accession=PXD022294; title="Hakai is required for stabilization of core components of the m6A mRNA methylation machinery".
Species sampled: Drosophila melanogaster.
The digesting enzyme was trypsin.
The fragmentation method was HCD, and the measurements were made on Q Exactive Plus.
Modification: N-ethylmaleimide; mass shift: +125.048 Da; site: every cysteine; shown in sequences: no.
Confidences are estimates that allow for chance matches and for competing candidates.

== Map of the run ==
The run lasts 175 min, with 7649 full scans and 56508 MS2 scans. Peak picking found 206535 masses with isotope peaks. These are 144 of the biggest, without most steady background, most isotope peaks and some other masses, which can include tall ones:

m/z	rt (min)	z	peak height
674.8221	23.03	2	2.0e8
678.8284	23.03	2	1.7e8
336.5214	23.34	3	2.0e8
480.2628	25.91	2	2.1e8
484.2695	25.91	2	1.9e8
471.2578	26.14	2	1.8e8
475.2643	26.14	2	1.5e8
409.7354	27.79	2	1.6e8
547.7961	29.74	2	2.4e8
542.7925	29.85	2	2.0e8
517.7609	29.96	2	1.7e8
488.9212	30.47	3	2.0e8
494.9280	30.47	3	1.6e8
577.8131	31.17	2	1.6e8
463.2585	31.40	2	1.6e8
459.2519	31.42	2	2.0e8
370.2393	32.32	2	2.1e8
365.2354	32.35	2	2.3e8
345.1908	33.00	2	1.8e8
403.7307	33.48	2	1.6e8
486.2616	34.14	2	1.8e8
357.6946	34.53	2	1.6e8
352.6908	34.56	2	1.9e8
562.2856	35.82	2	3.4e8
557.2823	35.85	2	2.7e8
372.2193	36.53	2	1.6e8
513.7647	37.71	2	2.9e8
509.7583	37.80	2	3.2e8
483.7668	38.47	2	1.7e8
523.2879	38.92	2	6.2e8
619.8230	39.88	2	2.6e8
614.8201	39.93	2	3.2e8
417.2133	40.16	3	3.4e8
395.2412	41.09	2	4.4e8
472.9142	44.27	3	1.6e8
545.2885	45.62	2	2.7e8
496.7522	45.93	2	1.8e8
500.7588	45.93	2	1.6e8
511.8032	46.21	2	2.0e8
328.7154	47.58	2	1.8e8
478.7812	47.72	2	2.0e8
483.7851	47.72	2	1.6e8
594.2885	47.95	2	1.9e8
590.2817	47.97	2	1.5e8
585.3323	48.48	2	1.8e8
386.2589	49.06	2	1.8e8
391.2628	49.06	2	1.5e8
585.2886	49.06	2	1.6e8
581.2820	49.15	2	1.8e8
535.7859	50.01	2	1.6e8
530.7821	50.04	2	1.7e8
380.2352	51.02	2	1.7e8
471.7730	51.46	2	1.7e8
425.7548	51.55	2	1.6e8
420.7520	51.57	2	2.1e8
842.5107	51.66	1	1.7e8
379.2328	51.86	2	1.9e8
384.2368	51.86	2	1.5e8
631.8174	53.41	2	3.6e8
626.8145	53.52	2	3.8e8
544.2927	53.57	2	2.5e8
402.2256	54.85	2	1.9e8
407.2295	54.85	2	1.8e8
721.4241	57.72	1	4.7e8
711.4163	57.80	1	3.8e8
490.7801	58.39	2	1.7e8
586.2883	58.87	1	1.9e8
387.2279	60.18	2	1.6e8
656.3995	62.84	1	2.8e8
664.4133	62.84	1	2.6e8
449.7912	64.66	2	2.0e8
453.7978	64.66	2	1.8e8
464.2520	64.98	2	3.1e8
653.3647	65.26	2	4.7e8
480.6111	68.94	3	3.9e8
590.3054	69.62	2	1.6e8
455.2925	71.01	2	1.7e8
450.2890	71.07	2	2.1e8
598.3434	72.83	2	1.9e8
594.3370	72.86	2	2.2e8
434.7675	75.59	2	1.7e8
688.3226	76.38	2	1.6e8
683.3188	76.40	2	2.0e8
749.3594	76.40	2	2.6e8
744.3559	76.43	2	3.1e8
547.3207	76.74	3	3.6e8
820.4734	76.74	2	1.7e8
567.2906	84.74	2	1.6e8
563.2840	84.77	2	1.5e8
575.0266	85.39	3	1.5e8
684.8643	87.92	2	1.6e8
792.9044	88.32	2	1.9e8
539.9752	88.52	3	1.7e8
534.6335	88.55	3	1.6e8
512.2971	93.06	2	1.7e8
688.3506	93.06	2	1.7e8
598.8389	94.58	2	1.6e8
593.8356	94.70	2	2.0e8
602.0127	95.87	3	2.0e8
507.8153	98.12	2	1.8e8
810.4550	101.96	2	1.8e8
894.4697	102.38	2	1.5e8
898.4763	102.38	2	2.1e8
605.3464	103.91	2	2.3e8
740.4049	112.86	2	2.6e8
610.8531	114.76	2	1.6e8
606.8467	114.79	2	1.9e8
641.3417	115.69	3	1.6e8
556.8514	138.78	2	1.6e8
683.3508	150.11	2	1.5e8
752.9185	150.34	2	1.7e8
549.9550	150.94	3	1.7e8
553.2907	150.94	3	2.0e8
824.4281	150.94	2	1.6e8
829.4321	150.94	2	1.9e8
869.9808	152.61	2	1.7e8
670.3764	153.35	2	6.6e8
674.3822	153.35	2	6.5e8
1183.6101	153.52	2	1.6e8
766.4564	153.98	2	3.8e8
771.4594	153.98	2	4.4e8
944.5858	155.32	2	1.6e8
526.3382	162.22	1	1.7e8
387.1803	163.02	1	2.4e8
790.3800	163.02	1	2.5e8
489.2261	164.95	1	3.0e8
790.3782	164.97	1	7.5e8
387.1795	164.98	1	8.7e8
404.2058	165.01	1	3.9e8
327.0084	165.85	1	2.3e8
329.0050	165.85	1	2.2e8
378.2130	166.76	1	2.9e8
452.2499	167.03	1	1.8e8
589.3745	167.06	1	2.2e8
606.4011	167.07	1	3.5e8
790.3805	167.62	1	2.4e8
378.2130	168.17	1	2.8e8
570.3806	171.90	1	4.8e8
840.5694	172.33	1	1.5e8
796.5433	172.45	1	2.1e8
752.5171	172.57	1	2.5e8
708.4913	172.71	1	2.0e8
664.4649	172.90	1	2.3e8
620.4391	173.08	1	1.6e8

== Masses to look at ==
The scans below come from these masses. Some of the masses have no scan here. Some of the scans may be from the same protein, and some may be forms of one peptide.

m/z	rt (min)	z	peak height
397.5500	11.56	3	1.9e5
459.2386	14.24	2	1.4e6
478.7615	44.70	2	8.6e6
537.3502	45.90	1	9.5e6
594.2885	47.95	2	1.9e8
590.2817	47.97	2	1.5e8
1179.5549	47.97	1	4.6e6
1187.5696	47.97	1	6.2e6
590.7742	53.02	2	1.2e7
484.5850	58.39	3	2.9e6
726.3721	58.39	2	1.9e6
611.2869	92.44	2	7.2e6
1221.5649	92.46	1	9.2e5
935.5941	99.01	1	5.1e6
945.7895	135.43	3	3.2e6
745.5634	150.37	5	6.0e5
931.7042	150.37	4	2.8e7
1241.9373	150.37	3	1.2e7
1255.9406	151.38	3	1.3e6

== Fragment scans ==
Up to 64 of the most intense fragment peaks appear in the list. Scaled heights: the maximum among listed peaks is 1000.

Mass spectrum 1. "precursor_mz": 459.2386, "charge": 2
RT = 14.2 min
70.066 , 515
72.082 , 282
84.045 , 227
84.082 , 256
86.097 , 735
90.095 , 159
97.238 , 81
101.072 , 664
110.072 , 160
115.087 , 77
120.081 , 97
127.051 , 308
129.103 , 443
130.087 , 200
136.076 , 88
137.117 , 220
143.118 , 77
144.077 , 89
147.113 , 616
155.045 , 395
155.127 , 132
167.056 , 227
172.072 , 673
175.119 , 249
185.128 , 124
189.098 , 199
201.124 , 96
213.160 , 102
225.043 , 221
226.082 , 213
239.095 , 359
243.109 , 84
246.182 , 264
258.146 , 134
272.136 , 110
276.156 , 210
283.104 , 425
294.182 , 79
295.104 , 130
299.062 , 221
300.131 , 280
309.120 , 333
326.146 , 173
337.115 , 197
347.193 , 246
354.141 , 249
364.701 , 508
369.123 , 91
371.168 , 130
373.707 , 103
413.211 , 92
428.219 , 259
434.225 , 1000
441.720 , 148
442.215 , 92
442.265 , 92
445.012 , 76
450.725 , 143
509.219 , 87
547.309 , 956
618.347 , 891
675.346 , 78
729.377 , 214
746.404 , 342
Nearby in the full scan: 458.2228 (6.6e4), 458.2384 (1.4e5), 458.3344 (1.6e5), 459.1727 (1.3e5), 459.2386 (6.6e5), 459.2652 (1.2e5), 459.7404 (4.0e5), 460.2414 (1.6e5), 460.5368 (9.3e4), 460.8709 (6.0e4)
Candidates:
1) GNQALSAEK, high
From: Stress-induced-phosphoprotein 1 (Stip1, Q9VPN5)
Explained peaks: 84.045 -> Imm-E-18 | 84.082 -> Imm-K-17 | 86.097 -> Imm-L/I | 101.072 -> Imm-Q | 129.103 -> y1-18 | 130.087 -> y1-17 | 144.077 -> a2 | 147.113 -> y1 | 155.045 -> b2-17 | 172.072 -> b2 | 185.128 -> internal AL | 201.124 -> internal LS | 243.109 -> internal NQ | 258.146 -> y2-18 | 272.136 -> a3 | 276.156 -> y2 | 283.104 -> b3-17 | 300.131 -> b3 | 347.193 -> y3 | 354.141 -> b4-17 | 364.701 -> y7-18^2 | 371.168 -> b4 | 373.707 -> y7^2 | 434.225 -> y4 | 450.725 -> p-17^2 | 547.309 -> y5 | 618.347 -> y6 | 729.377 -> y7-17 | 746.404 -> y7

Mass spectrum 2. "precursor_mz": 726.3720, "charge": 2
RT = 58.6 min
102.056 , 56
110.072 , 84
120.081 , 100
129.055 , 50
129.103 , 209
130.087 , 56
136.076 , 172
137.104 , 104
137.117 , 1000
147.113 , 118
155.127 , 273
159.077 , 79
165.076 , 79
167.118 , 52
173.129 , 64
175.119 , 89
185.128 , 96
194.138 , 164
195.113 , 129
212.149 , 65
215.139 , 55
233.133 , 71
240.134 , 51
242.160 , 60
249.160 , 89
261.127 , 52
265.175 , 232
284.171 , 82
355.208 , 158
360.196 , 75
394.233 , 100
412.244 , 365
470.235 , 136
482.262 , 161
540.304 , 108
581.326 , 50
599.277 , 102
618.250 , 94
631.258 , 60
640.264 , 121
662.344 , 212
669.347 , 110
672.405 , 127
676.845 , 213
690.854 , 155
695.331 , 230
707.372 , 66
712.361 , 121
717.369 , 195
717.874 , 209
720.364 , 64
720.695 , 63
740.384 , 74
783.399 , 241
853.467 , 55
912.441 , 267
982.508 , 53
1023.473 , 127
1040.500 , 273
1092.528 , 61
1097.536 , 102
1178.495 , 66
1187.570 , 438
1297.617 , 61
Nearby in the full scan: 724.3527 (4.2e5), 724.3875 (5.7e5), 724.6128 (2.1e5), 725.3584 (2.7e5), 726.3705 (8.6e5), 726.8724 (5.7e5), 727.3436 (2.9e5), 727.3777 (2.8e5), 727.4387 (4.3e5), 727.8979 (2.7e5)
Candidates:
1) AGK(+8.01)FQEALEDAEK(+8.01), high
From: Stress-induced-phosphoprotein 1 (Stip1, Q9VPN5)
Explained peaks: 102.056 -> Imm-E | 120.081 -> Imm-F | 137.117 -> y1-18 | 155.127 -> y1 | 185.128 -> internal AL | 194.138 -> internal GK(+8.01) | 265.175 -> b3 | 284.171 -> y2 | 355.208 -> y3 | 394.233 -> b4-18 | 412.244 -> b4 | 470.235 -> y4 | 540.304 -> b5 | 599.277 -> y5 | 662.344 -> y11^2 | 669.347 -> b6 | 690.854 -> y12^2 | 695.331 -> y6-17 | 712.361 -> y6 | 717.369 -> p-18^2 | 717.874 -> p-18^2 13C | 740.384 -> b7 | 783.399 -> y7 | 853.467 -> b8 | 912.441 -> y8 | 982.508 -> b9 | 1023.473 -> y9-17 | 1040.500 -> y9 | 1097.536 -> b10 | 1187.570 -> y10 | 1297.617 -> b12

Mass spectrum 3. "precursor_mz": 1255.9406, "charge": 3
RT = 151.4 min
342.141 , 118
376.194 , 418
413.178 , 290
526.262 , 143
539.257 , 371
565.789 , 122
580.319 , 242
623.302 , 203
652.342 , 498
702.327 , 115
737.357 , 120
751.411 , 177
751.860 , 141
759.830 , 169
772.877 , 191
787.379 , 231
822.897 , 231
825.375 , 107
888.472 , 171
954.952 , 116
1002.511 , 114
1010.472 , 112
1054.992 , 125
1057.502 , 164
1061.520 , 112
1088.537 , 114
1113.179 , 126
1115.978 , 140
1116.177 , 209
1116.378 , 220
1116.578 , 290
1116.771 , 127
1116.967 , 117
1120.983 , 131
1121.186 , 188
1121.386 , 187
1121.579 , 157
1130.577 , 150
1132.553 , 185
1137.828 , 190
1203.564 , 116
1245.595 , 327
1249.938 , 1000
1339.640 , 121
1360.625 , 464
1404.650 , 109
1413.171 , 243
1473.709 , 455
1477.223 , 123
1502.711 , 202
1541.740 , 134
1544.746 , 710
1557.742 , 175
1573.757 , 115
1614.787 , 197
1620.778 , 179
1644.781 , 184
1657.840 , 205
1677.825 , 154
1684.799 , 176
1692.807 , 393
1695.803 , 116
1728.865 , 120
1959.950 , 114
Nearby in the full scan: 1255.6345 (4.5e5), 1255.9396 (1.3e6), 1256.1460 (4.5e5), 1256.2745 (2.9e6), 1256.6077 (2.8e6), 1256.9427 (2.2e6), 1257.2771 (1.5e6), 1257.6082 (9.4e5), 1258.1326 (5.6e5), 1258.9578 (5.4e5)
Candidates: unidentified

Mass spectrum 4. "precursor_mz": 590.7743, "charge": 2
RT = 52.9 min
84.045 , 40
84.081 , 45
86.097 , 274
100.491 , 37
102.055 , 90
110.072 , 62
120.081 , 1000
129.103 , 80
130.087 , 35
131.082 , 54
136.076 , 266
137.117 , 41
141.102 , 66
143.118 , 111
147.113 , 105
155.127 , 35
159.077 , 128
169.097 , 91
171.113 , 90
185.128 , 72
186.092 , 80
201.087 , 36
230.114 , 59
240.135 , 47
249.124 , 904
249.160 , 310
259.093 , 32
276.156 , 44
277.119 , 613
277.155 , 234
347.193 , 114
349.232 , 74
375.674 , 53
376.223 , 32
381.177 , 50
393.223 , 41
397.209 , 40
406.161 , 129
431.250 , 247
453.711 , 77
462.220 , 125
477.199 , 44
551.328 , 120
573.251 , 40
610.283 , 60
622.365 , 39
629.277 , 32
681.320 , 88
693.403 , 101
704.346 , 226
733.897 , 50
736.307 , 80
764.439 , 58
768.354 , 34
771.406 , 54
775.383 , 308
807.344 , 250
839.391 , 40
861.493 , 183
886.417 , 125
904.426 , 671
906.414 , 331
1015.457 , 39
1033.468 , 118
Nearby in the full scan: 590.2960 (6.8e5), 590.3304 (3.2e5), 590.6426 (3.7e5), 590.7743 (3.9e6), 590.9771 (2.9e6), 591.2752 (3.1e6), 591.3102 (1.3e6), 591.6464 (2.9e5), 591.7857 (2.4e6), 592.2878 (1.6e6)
Candidates:
1) FQ(+0.98)EALEDAEK, high
From: Stress-induced-phosphoprotein 1 (Stip1, Q9VPN5)
Explained peaks: 84.045 -> Imm-E-18 | 84.081 -> Imm-K-17 | 86.097 -> Imm-L/I | 102.055 -> Imm-E | 120.081 -> Imm-F | 129.103 -> y1-18 | 130.087 -> y1-17 | 147.113 -> y1 | 185.128 -> internal AL | 201.087 -> internal EA | 249.124 -> a2 | 259.093 -> internal Q(+0.98)E | 276.156 -> y2 | 277.119 -> b2 | 347.193 -> y3 | 406.161 -> b3 | 462.220 -> y4 | 477.199 -> b4 | 573.251 -> b5-17 | 704.346 -> y6 | 775.383 -> y7 | 886.417 -> y8-18 | 904.426 -> y8 | 1015.457 -> y9-18 | 1033.468 -> y9

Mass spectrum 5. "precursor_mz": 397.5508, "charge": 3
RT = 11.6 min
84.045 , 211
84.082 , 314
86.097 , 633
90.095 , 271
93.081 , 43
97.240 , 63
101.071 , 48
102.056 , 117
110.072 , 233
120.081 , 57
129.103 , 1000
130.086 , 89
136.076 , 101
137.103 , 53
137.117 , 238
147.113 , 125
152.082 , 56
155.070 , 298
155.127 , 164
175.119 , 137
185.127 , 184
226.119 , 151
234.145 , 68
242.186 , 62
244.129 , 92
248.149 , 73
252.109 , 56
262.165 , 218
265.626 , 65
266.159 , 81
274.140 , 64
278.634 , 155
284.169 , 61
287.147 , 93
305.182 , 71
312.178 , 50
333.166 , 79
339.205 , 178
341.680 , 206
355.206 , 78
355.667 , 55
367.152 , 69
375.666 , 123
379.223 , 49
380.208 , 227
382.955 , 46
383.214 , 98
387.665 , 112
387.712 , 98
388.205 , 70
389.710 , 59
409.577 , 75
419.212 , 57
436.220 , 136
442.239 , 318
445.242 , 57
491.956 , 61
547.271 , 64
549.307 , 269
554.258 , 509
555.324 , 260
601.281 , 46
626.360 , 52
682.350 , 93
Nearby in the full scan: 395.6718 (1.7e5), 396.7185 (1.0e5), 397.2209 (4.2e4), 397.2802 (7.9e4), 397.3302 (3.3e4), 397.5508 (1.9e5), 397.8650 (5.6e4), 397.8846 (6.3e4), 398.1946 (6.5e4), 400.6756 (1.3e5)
Candidates:
1) EK(+8.01)GNQALSAEK(+8.01), high
From: Stress-induced-phosphoprotein 1 (Stip1, Q9VPN5)
Explained peaks: 84.045 -> Imm-E-18 | 86.097 -> Imm-L/I | 101.071 -> Imm-Q | 102.056 -> a1 | 137.117 -> y1-18 | 155.127 -> y1 | 248.149 -> b2-18 | 266.159 -> b2 | 274.140 -> b5-18^2 | 284.169 -> y2 | 355.206 -> y3 | 419.212 -> b4-18 | 442.239 -> y4 | 547.271 -> b5-18 | 555.324 -> y5 | 626.360 -> y6

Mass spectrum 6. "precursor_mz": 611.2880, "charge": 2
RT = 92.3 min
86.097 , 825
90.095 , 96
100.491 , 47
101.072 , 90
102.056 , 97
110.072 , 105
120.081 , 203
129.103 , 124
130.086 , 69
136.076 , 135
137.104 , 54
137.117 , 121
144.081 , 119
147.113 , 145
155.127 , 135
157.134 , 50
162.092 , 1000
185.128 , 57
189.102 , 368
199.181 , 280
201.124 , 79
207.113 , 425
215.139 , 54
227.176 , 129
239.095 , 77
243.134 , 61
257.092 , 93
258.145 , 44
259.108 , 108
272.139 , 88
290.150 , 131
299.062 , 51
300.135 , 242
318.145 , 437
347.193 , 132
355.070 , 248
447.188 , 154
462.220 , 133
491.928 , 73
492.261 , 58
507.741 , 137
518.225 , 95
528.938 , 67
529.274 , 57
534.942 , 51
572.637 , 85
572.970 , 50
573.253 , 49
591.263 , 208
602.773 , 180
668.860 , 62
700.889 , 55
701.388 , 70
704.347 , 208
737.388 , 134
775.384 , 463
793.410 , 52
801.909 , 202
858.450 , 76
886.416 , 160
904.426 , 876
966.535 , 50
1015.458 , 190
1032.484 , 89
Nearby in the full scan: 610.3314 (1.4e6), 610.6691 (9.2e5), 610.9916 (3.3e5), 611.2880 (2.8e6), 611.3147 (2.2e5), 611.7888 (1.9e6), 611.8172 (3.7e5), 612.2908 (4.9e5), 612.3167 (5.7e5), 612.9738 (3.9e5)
Compared with scan 4, the neutral mass is about 41.03 Da heavier. Shared peaks include that scan's y1, y3, y4, y6, y7 and y8. Shifted by that mass: scan 4's b2 to 318.145, b3 to 447.188, b4 to 518.225.
Candidates:
1) (+42.01)-FQEALEDAEK, fairly high
From: Stress-induced-phosphoprotein 1 (Stip1, Q9VPN5)
Explained peaks: 86.097 -> Imm-L/I | 101.072 -> Imm-Q | 102.056 -> Imm-E | 120.081 -> Imm-F | 129.103 -> y1-18 | 130.086 -> y1-17 | 147.113 -> y1 | 157.134 -> internal AL-28 | 162.092 -> a1 | 185.128 -> internal AL | 215.139 -> internal LE-28 | 243.134 -> internal LE | 258.145 -> y2-18 | 290.150 -> a2 | 300.135 -> b2-18 | 318.145 -> b2 | 347.193 -> y3 | 447.188 -> b3 | 462.220 -> y4 | 507.741 -> y9-18^2 | 518.225 -> b4 | 573.253 -> y5-18 | 591.263 -> y5 | 602.773 -> p-17^2 | 704.347 -> y6 | 775.384 -> y7 | 886.416 -> y8-18 | 904.426 -> y8 | 1015.458 -> y9-17 | 1032.484 -> y9

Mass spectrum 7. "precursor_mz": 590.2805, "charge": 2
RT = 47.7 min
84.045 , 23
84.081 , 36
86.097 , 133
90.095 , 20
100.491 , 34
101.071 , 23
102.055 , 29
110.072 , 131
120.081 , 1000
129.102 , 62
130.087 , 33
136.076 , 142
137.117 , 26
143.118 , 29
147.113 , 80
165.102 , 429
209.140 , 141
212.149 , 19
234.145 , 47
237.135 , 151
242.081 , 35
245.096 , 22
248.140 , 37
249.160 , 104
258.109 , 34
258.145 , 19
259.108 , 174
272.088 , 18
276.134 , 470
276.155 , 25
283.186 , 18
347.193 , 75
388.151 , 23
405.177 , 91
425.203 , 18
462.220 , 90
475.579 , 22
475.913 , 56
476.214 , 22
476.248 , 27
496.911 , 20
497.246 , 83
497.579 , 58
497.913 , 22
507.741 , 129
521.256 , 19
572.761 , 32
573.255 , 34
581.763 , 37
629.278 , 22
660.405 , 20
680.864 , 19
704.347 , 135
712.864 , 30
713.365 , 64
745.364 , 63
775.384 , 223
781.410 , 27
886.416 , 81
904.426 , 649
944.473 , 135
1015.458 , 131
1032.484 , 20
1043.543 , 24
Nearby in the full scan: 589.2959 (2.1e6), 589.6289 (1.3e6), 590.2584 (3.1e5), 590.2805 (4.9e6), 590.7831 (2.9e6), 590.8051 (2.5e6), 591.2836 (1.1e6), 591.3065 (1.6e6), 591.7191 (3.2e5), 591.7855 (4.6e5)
Relative to scan 4, this peptide measures about 0.99 Da lighter. Shared peaks include that scan's y1, y2, y3, y4, y6, y7 and y8. Moved by the same mass: that scan's b2 to 276.134, b3 to 405.177, b4 to 476.214, y9 to 1032.484.
Candidates:
1) FQEALEDAEK, high
From: Stress-induced-phosphoprotein 1 (Stip1, Q9VPN5)
Explained peaks: 84.045 -> Imm-E-18 | 84.081 -> Imm-K-17 | 86.097 -> Imm-L/I | 101.071 -> Imm-Q | 102.055 -> Imm-E | 120.081 -> Imm-F | 129.102 -> y1-18 | 130.087 -> y1-17 | 147.113 -> y1 | 248.140 -> a2 | 258.109 -> internal QE | 258.145 -> y2-18 | 259.108 -> b2-17 | 276.134 -> b2 | 276.155 -> y2 | 347.193 -> y3 | 388.151 -> b3-17 | 405.177 -> b3 | 462.220 -> y4 | 476.214 -> b4 | 507.741 -> y9-18^2 | 573.255 -> y5-18 | 581.763 -> p-17^2 | 704.347 -> y6 | 775.384 -> y7 | 886.416 -> y8-18 | 904.426 -> y8 | 1015.458 -> y9-17 | 1032.484 -> y9
Probable co-eluting peptide: HVYFITGESK, charge 2, m/z 590.80; its peaks: 234.145 -> y2 | 237.135 -> b2 | 521.256 -> y5 | 781.410 -> y7 | 944.473 -> y8 | 1043.543 -> y9

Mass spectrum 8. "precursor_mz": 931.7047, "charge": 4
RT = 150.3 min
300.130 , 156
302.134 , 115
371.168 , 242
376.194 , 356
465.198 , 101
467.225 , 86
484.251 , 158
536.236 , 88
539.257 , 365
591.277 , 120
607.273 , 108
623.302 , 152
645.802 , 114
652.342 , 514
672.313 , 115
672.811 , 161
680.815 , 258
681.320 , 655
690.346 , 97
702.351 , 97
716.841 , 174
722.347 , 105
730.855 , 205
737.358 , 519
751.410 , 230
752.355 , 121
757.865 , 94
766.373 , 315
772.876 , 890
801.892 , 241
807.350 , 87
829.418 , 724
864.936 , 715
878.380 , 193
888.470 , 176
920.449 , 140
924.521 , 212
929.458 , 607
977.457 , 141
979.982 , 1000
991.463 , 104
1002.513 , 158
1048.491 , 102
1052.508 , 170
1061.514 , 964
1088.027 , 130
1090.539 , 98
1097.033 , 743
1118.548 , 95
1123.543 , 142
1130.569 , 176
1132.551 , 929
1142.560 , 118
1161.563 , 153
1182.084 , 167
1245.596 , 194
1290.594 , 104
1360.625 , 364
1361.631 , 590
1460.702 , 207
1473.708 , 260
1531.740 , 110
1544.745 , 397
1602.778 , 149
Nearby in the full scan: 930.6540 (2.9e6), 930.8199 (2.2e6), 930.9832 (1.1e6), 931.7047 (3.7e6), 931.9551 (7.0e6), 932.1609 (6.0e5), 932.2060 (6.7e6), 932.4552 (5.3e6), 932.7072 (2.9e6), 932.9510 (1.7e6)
Candidates:
1) GNQALSAEKFDEAVAAYTEAIALDDQNHVLYSNR, high
From: Stress-induced-phosphoprotein 1 (Stip1, Q9VPN5)
Explained peaks: 300.130 -> b3 | 302.134 -> internal TEA | 371.168 -> b4 | 376.194 -> y3 | 465.198 -> internal AYTE | 467.225 -> b5-17 | 484.251 -> b5 | 539.257 -> y4 | 623.302 -> y10^2 | 645.802 -> b12^2 | 652.342 -> y5 | 672.313 -> b13-18^2 | 672.811 -> b13-17^2 | 680.815 -> y11^2 | 681.320 -> b13^2 | 722.347 -> b14-17^2 | 730.855 -> b14^2 | 737.358 -> y12^2 | 751.410 -> y6 | 757.865 -> b15-17^2 | 766.373 -> b15^2 | 772.876 -> y13^2 | 801.892 -> b16^2 | 829.418 -> y14^2 | 864.936 -> y15^2 | 888.470 -> y7 | 920.449 -> y16-18^2 | 929.458 -> y16^2 | 979.982 -> y17^2 | 1002.513 -> y8 | 1052.508 -> y18-18^2 | 1061.514 -> y18^2 | 1088.027 -> y19-18^2 | 1090.539 -> b21^2 | 1097.033 -> y19^2 | 1118.548 -> y30^3 | 1123.543 -> y20-18^2 | 1130.569 -> y9 | 1132.551 -> y20^2 | 1161.563 -> b11 | 1182.084 -> y21^2 | 1245.596 -> y10 | 1290.594 -> b12 | 1360.625 -> y11 | 1361.631 -> b13 | 1460.702 -> b14 | 1473.708 -> y12 | 1531.740 -> b15 | 1544.745 -> y13 | 1602.778 -> b16

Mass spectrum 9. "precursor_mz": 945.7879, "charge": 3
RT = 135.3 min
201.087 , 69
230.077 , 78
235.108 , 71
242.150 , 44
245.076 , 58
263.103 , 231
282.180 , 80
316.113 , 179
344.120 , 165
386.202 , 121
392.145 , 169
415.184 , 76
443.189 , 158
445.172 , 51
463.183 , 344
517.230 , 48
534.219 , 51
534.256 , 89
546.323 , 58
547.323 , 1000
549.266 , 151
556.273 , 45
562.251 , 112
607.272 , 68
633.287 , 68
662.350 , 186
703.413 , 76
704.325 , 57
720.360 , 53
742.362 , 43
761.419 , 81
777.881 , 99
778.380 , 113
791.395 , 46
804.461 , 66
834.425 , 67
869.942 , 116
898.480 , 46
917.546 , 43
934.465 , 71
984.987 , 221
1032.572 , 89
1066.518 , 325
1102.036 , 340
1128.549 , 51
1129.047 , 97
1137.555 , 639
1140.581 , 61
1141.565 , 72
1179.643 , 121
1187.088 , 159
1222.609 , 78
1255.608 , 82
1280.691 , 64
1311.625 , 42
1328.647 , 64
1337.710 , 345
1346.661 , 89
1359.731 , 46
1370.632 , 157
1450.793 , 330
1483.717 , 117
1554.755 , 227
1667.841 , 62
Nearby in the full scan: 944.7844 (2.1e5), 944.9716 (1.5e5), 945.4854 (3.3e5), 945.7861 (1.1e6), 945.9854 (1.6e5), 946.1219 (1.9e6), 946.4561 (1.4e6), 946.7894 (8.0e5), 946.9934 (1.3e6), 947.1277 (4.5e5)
Candidates:
1) FDEAVAAYTEAIALDDQNHVLYSNR(+10.01), high
From: Stress-induced-phosphoprotein 1 (Stip1, Q9VPN5)
Explained peaks: 201.087 -> internal EA | 235.108 -> a2 | 242.150 -> internal AVA | 245.076 -> internal DE | 263.103 -> b2 | 316.113 -> internal DEA | 386.202 -> y3 | 392.145 -> b3 | 415.184 -> internal DEAV | 445.172 -> b4-18 | 463.183 -> b4 | 534.256 -> a5 | 549.266 -> y4 | 562.251 -> b5 | 633.287 -> b6 | 662.350 -> y5 | 704.325 -> b7 | 742.362 -> y12^2 | 761.419 -> y6 | 777.881 -> y13^2 | 778.380 -> y13^2 13C | 834.425 -> y14^2 | 869.942 -> y15^2 | 898.480 -> y7 | 934.465 -> y16^2 | 984.987 -> y17^2 | 1066.518 -> y18^2 | 1102.036 -> y19^2 | 1128.549 -> y20-18^2 | 1129.047 -> y20-17^2 | 1137.555 -> y20^2 | 1140.581 -> y9 | 1187.088 -> y21^2 | 1222.609 -> y22^2 | 1255.608 -> y10 | 1370.632 -> y11 | 1483.717 -> y12 | 1554.755 -> y13 | 1667.841 -> y14

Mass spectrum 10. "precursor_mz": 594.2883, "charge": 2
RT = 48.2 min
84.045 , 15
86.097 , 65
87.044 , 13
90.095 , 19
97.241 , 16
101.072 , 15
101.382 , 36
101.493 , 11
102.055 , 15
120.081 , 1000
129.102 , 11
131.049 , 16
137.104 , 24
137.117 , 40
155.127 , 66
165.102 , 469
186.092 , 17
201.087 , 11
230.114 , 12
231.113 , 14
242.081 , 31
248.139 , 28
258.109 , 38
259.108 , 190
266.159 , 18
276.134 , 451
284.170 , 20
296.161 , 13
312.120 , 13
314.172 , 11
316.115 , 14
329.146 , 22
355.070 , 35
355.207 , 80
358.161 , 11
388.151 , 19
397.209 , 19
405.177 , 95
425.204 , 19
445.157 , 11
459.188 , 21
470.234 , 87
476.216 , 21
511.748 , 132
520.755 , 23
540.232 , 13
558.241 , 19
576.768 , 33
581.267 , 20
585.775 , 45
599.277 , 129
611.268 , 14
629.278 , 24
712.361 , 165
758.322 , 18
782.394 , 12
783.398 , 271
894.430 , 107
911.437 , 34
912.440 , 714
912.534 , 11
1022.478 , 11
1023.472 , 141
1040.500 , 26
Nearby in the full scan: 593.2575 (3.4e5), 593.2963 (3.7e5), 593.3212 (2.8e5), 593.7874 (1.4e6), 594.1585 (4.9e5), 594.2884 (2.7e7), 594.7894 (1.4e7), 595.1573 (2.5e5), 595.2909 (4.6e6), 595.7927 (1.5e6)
Compared with scan 7, this peptide measures about 8.02 Da heavier. Recurring here: scan 7's b2, b3 and b4. Shifted by that mass: that scan's y1 to 155.127, y2 to 284.170, y3 to 355.207, y4 to 470.234, y6 to 712.361.
Candidates:
1) FQEALEDAEK(+8.01), high
From: Stress-induced-phosphoprotein 1 (Stip1, Q9VPN5)
Explained peaks: 84.045 -> Imm-E-18 | 86.097 -> Imm-L/I | 101.072 -> Imm-Q | 102.055 -> Imm-E | 120.081 -> Imm-F | 137.117 -> y1-18 | 155.127 -> y1 | 201.087 -> internal EA | 230.114 -> internal QE-28 | 248.139 -> a2 | 258.109 -> internal QE | 259.108 -> b2-17 | 266.159 -> y2-18 | 276.134 -> b2 | 284.170 -> y2 | 296.161 -> internal EAL-18 | 314.172 -> internal EAL | 316.115 -> internal EDA | 329.146 -> internal QEA | 355.207 -> y3 | 358.161 -> internal LED | 388.151 -> b3-17 | 405.177 -> b3 | 445.157 -> internal EDAE | 459.188 -> b4-17 | 470.234 -> y4 | 476.216 -> b4 | 511.748 -> y9-18^2 | 520.755 -> y9^2 | 581.267 -> y5-18 | 585.775 -> p-17^2 | 599.277 -> y5 | 712.361 -> y6 | 783.398 -> y7 | 894.430 -> y8-18 | 912.440 -> y8 | 1023.472 -> y9-17 | 1040.500 -> y9

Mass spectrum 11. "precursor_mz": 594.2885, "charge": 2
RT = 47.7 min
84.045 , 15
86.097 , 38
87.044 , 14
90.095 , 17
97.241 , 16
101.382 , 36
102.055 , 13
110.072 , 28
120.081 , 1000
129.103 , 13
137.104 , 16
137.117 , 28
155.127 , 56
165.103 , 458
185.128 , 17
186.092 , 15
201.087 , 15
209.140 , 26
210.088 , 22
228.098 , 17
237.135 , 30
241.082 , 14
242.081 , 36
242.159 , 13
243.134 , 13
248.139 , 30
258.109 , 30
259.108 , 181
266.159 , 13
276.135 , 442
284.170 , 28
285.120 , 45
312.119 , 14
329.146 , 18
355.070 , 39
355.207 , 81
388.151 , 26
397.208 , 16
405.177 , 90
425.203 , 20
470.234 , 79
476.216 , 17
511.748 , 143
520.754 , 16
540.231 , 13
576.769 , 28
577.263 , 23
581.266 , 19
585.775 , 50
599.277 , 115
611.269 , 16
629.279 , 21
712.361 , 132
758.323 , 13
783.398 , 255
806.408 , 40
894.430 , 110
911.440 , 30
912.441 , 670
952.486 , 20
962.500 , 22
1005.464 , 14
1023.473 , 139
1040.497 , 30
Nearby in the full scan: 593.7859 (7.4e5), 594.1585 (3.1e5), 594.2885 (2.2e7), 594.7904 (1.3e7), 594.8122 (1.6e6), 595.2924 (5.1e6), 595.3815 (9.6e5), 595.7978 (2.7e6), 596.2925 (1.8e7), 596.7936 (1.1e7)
Same precursor as scan 10 and at about the same time. The peaks in common include that scan's y3, y4, y5, y6, y7, y8, y9 and y9^2.
Candidates:
1) FQEALEDAEK(+8.01), high
From: Stress-induced-phosphoprotein 1 (Stip1, Q9VPN5)
Explained peaks: 84.045 -> Imm-E-18 | 86.097 -> Imm-L/I | 102.055 -> Imm-E | 120.081 -> Imm-F | 137.117 -> y1-18 | 155.127 -> y1 | 185.128 -> internal AL | 201.087 -> internal EA | 243.134 -> internal LE | 248.139 -> a2 | 258.109 -> internal QE | 259.108 -> b2-17 | 266.159 -> y2-18 | 276.135 -> b2 | 284.170 -> y2 | 329.146 -> internal QEA | 355.207 -> y3 | 388.151 -> b3-17 | 405.177 -> b3 | 470.234 -> y4 | 476.216 -> b4 | 511.748 -> y9-18^2 | 520.754 -> y9^2 | 581.266 -> y5-18 | 585.775 -> p-17^2 | 599.277 -> y5 | 712.361 -> y6 | 783.398 -> y7 | 894.430 -> y8-18 | 912.441 -> y8 | 1023.473 -> y9-17 | 1040.497 -> y9

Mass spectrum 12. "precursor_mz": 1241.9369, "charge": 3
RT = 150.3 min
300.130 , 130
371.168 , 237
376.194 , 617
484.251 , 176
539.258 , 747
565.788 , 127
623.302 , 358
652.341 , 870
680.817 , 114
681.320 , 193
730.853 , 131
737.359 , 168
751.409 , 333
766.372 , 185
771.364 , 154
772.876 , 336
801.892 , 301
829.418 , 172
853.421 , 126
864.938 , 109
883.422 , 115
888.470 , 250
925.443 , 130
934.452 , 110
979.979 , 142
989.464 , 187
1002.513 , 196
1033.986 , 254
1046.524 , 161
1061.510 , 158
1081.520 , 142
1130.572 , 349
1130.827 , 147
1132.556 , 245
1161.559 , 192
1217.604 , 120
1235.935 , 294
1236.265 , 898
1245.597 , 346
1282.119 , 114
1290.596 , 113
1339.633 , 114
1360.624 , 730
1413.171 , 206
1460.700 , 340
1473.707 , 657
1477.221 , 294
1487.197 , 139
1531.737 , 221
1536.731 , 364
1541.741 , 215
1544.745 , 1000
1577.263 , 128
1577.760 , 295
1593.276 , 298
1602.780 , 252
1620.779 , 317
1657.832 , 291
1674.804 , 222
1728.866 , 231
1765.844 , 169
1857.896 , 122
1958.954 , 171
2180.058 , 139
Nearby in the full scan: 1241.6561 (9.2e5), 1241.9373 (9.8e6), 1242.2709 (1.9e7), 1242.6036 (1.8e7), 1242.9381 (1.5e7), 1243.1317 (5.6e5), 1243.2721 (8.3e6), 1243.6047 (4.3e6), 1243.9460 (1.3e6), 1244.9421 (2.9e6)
The same neutral mass as scan 8, at another charge and at about the same time. Shared peaks include that scan's y12^2, y13, y13^2, y14^2, y15^2, y17^2, y18^2 and y20^2.
Candidates:
1) GNQALSAEKFDEAVAAYTEAIALDDQNHVLYSNR, high
From: Stress-induced-phosphoprotein 1 (Stip1, Q9VPN5)
Explained peaks: 300.130 -> b3 | 371.168 -> b4 | 376.194 -> y3 | 484.251 -> b5 | 539.258 -> y4 | 565.788 -> y9^2 | 623.302 -> y10^2 | 652.341 -> y5 | 680.817 -> y11^2 | 681.320 -> b13^2 | 730.853 -> b14^2 | 737.359 -> y12^2 | 751.409 -> y6 | 766.372 -> b15^2 | 771.364 -> b8 | 772.876 -> y13^2 | 801.892 -> b16^2 | 829.418 -> y14^2 | 864.938 -> y15^2 | 883.422 -> b17^2 | 888.470 -> y7 | 925.443 -> b18-17^2 | 979.979 -> y17^2 | 989.464 -> b19-18^2 | 1002.513 -> y8 | 1033.986 -> b20^2 | 1046.524 -> b10 | 1061.510 -> y18^2 | 1081.520 -> b21-18^2 | 1130.572 -> y9 | 1132.556 -> y20^2 | 1161.559 -> b11 | 1217.604 -> y22^2 | 1235.935 -> p-18^3 | 1236.265 -> p-17^3 | 1245.597 -> y10 | 1282.119 -> y23^2 | 1290.596 -> b12 | 1339.633 -> y24^2 | 1360.624 -> y11 | 1413.171 -> y25^2 | 1460.700 -> b14 | 1473.707 -> y12 | 1477.221 -> y26^2 | 1487.197 -> b28^2 | 1531.737 -> b15 | 1536.731 -> b29^2 | 1541.741 -> y27^2 | 1544.745 -> y13 | 1577.263 -> y28^2 | 1577.760 -> y28^2 13C | 1593.276 -> b30^2 | 1602.780 -> b16 | 1620.779 -> y29^2 | 1657.832 -> y14 | 1674.804 -> b31^2 | 1728.866 -> y15 | 1765.844 -> b17 | 1857.896 -> y16 | 1958.954 -> y17 | 2180.058 -> b21

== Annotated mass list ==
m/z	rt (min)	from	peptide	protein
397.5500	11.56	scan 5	EK(+8.01)GNQALSAEK(+8.01)	Stip1
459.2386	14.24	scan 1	GNQALSAEK	Stip1
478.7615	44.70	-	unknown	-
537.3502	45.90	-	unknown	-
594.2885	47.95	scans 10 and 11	FQEALEDAEK(+8.01)	Stip1
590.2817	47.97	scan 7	FQEALEDAEK	Stip1
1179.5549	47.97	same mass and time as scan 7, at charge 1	FQEALEDAEK	Stip1
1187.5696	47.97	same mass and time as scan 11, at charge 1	FQEALEDAEK(+8.01)	Stip1
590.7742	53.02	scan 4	FQ(+0.98)EALEDAEK	Stip1
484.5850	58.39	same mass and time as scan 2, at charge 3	AGK(+8.01)FQEALEDAEK(+8.01)	Stip1
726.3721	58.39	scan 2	AGK(+8.01)FQEALEDAEK(+8.01)	Stip1
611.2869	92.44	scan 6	(+42.01)-FQEALEDAEK	Stip1
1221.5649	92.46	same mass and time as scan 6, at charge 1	(+42.01)-FQEALEDAEK	Stip1
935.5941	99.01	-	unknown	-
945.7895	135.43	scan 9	FDEAVAAYTEAIALDDQNHVLYSNR(+10.01)	Stip1
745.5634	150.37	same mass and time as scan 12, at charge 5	GNQALSAEKFDEAVAAYTEAIALDDQNHVLYSNR	Stip1
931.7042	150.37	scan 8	GNQALSAEKFDEAVAAYTEAIALDDQNHVLYSNR	Stip1
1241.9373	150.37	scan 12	GNQALSAEKFDEAVAAYTEAIALDDQNHVLYSNR	Stip1
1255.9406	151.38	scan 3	unknown	-

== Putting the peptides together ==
- Scans 1, 2, 4, 5, 6, 7, 8, 9, 10, 11 and 12: 6 peptides of Stress-induced-phosphoprotein 1 (Stip1, Q9VPN5). These scans cover residues 9-44 and 51-63 of its 490 residues.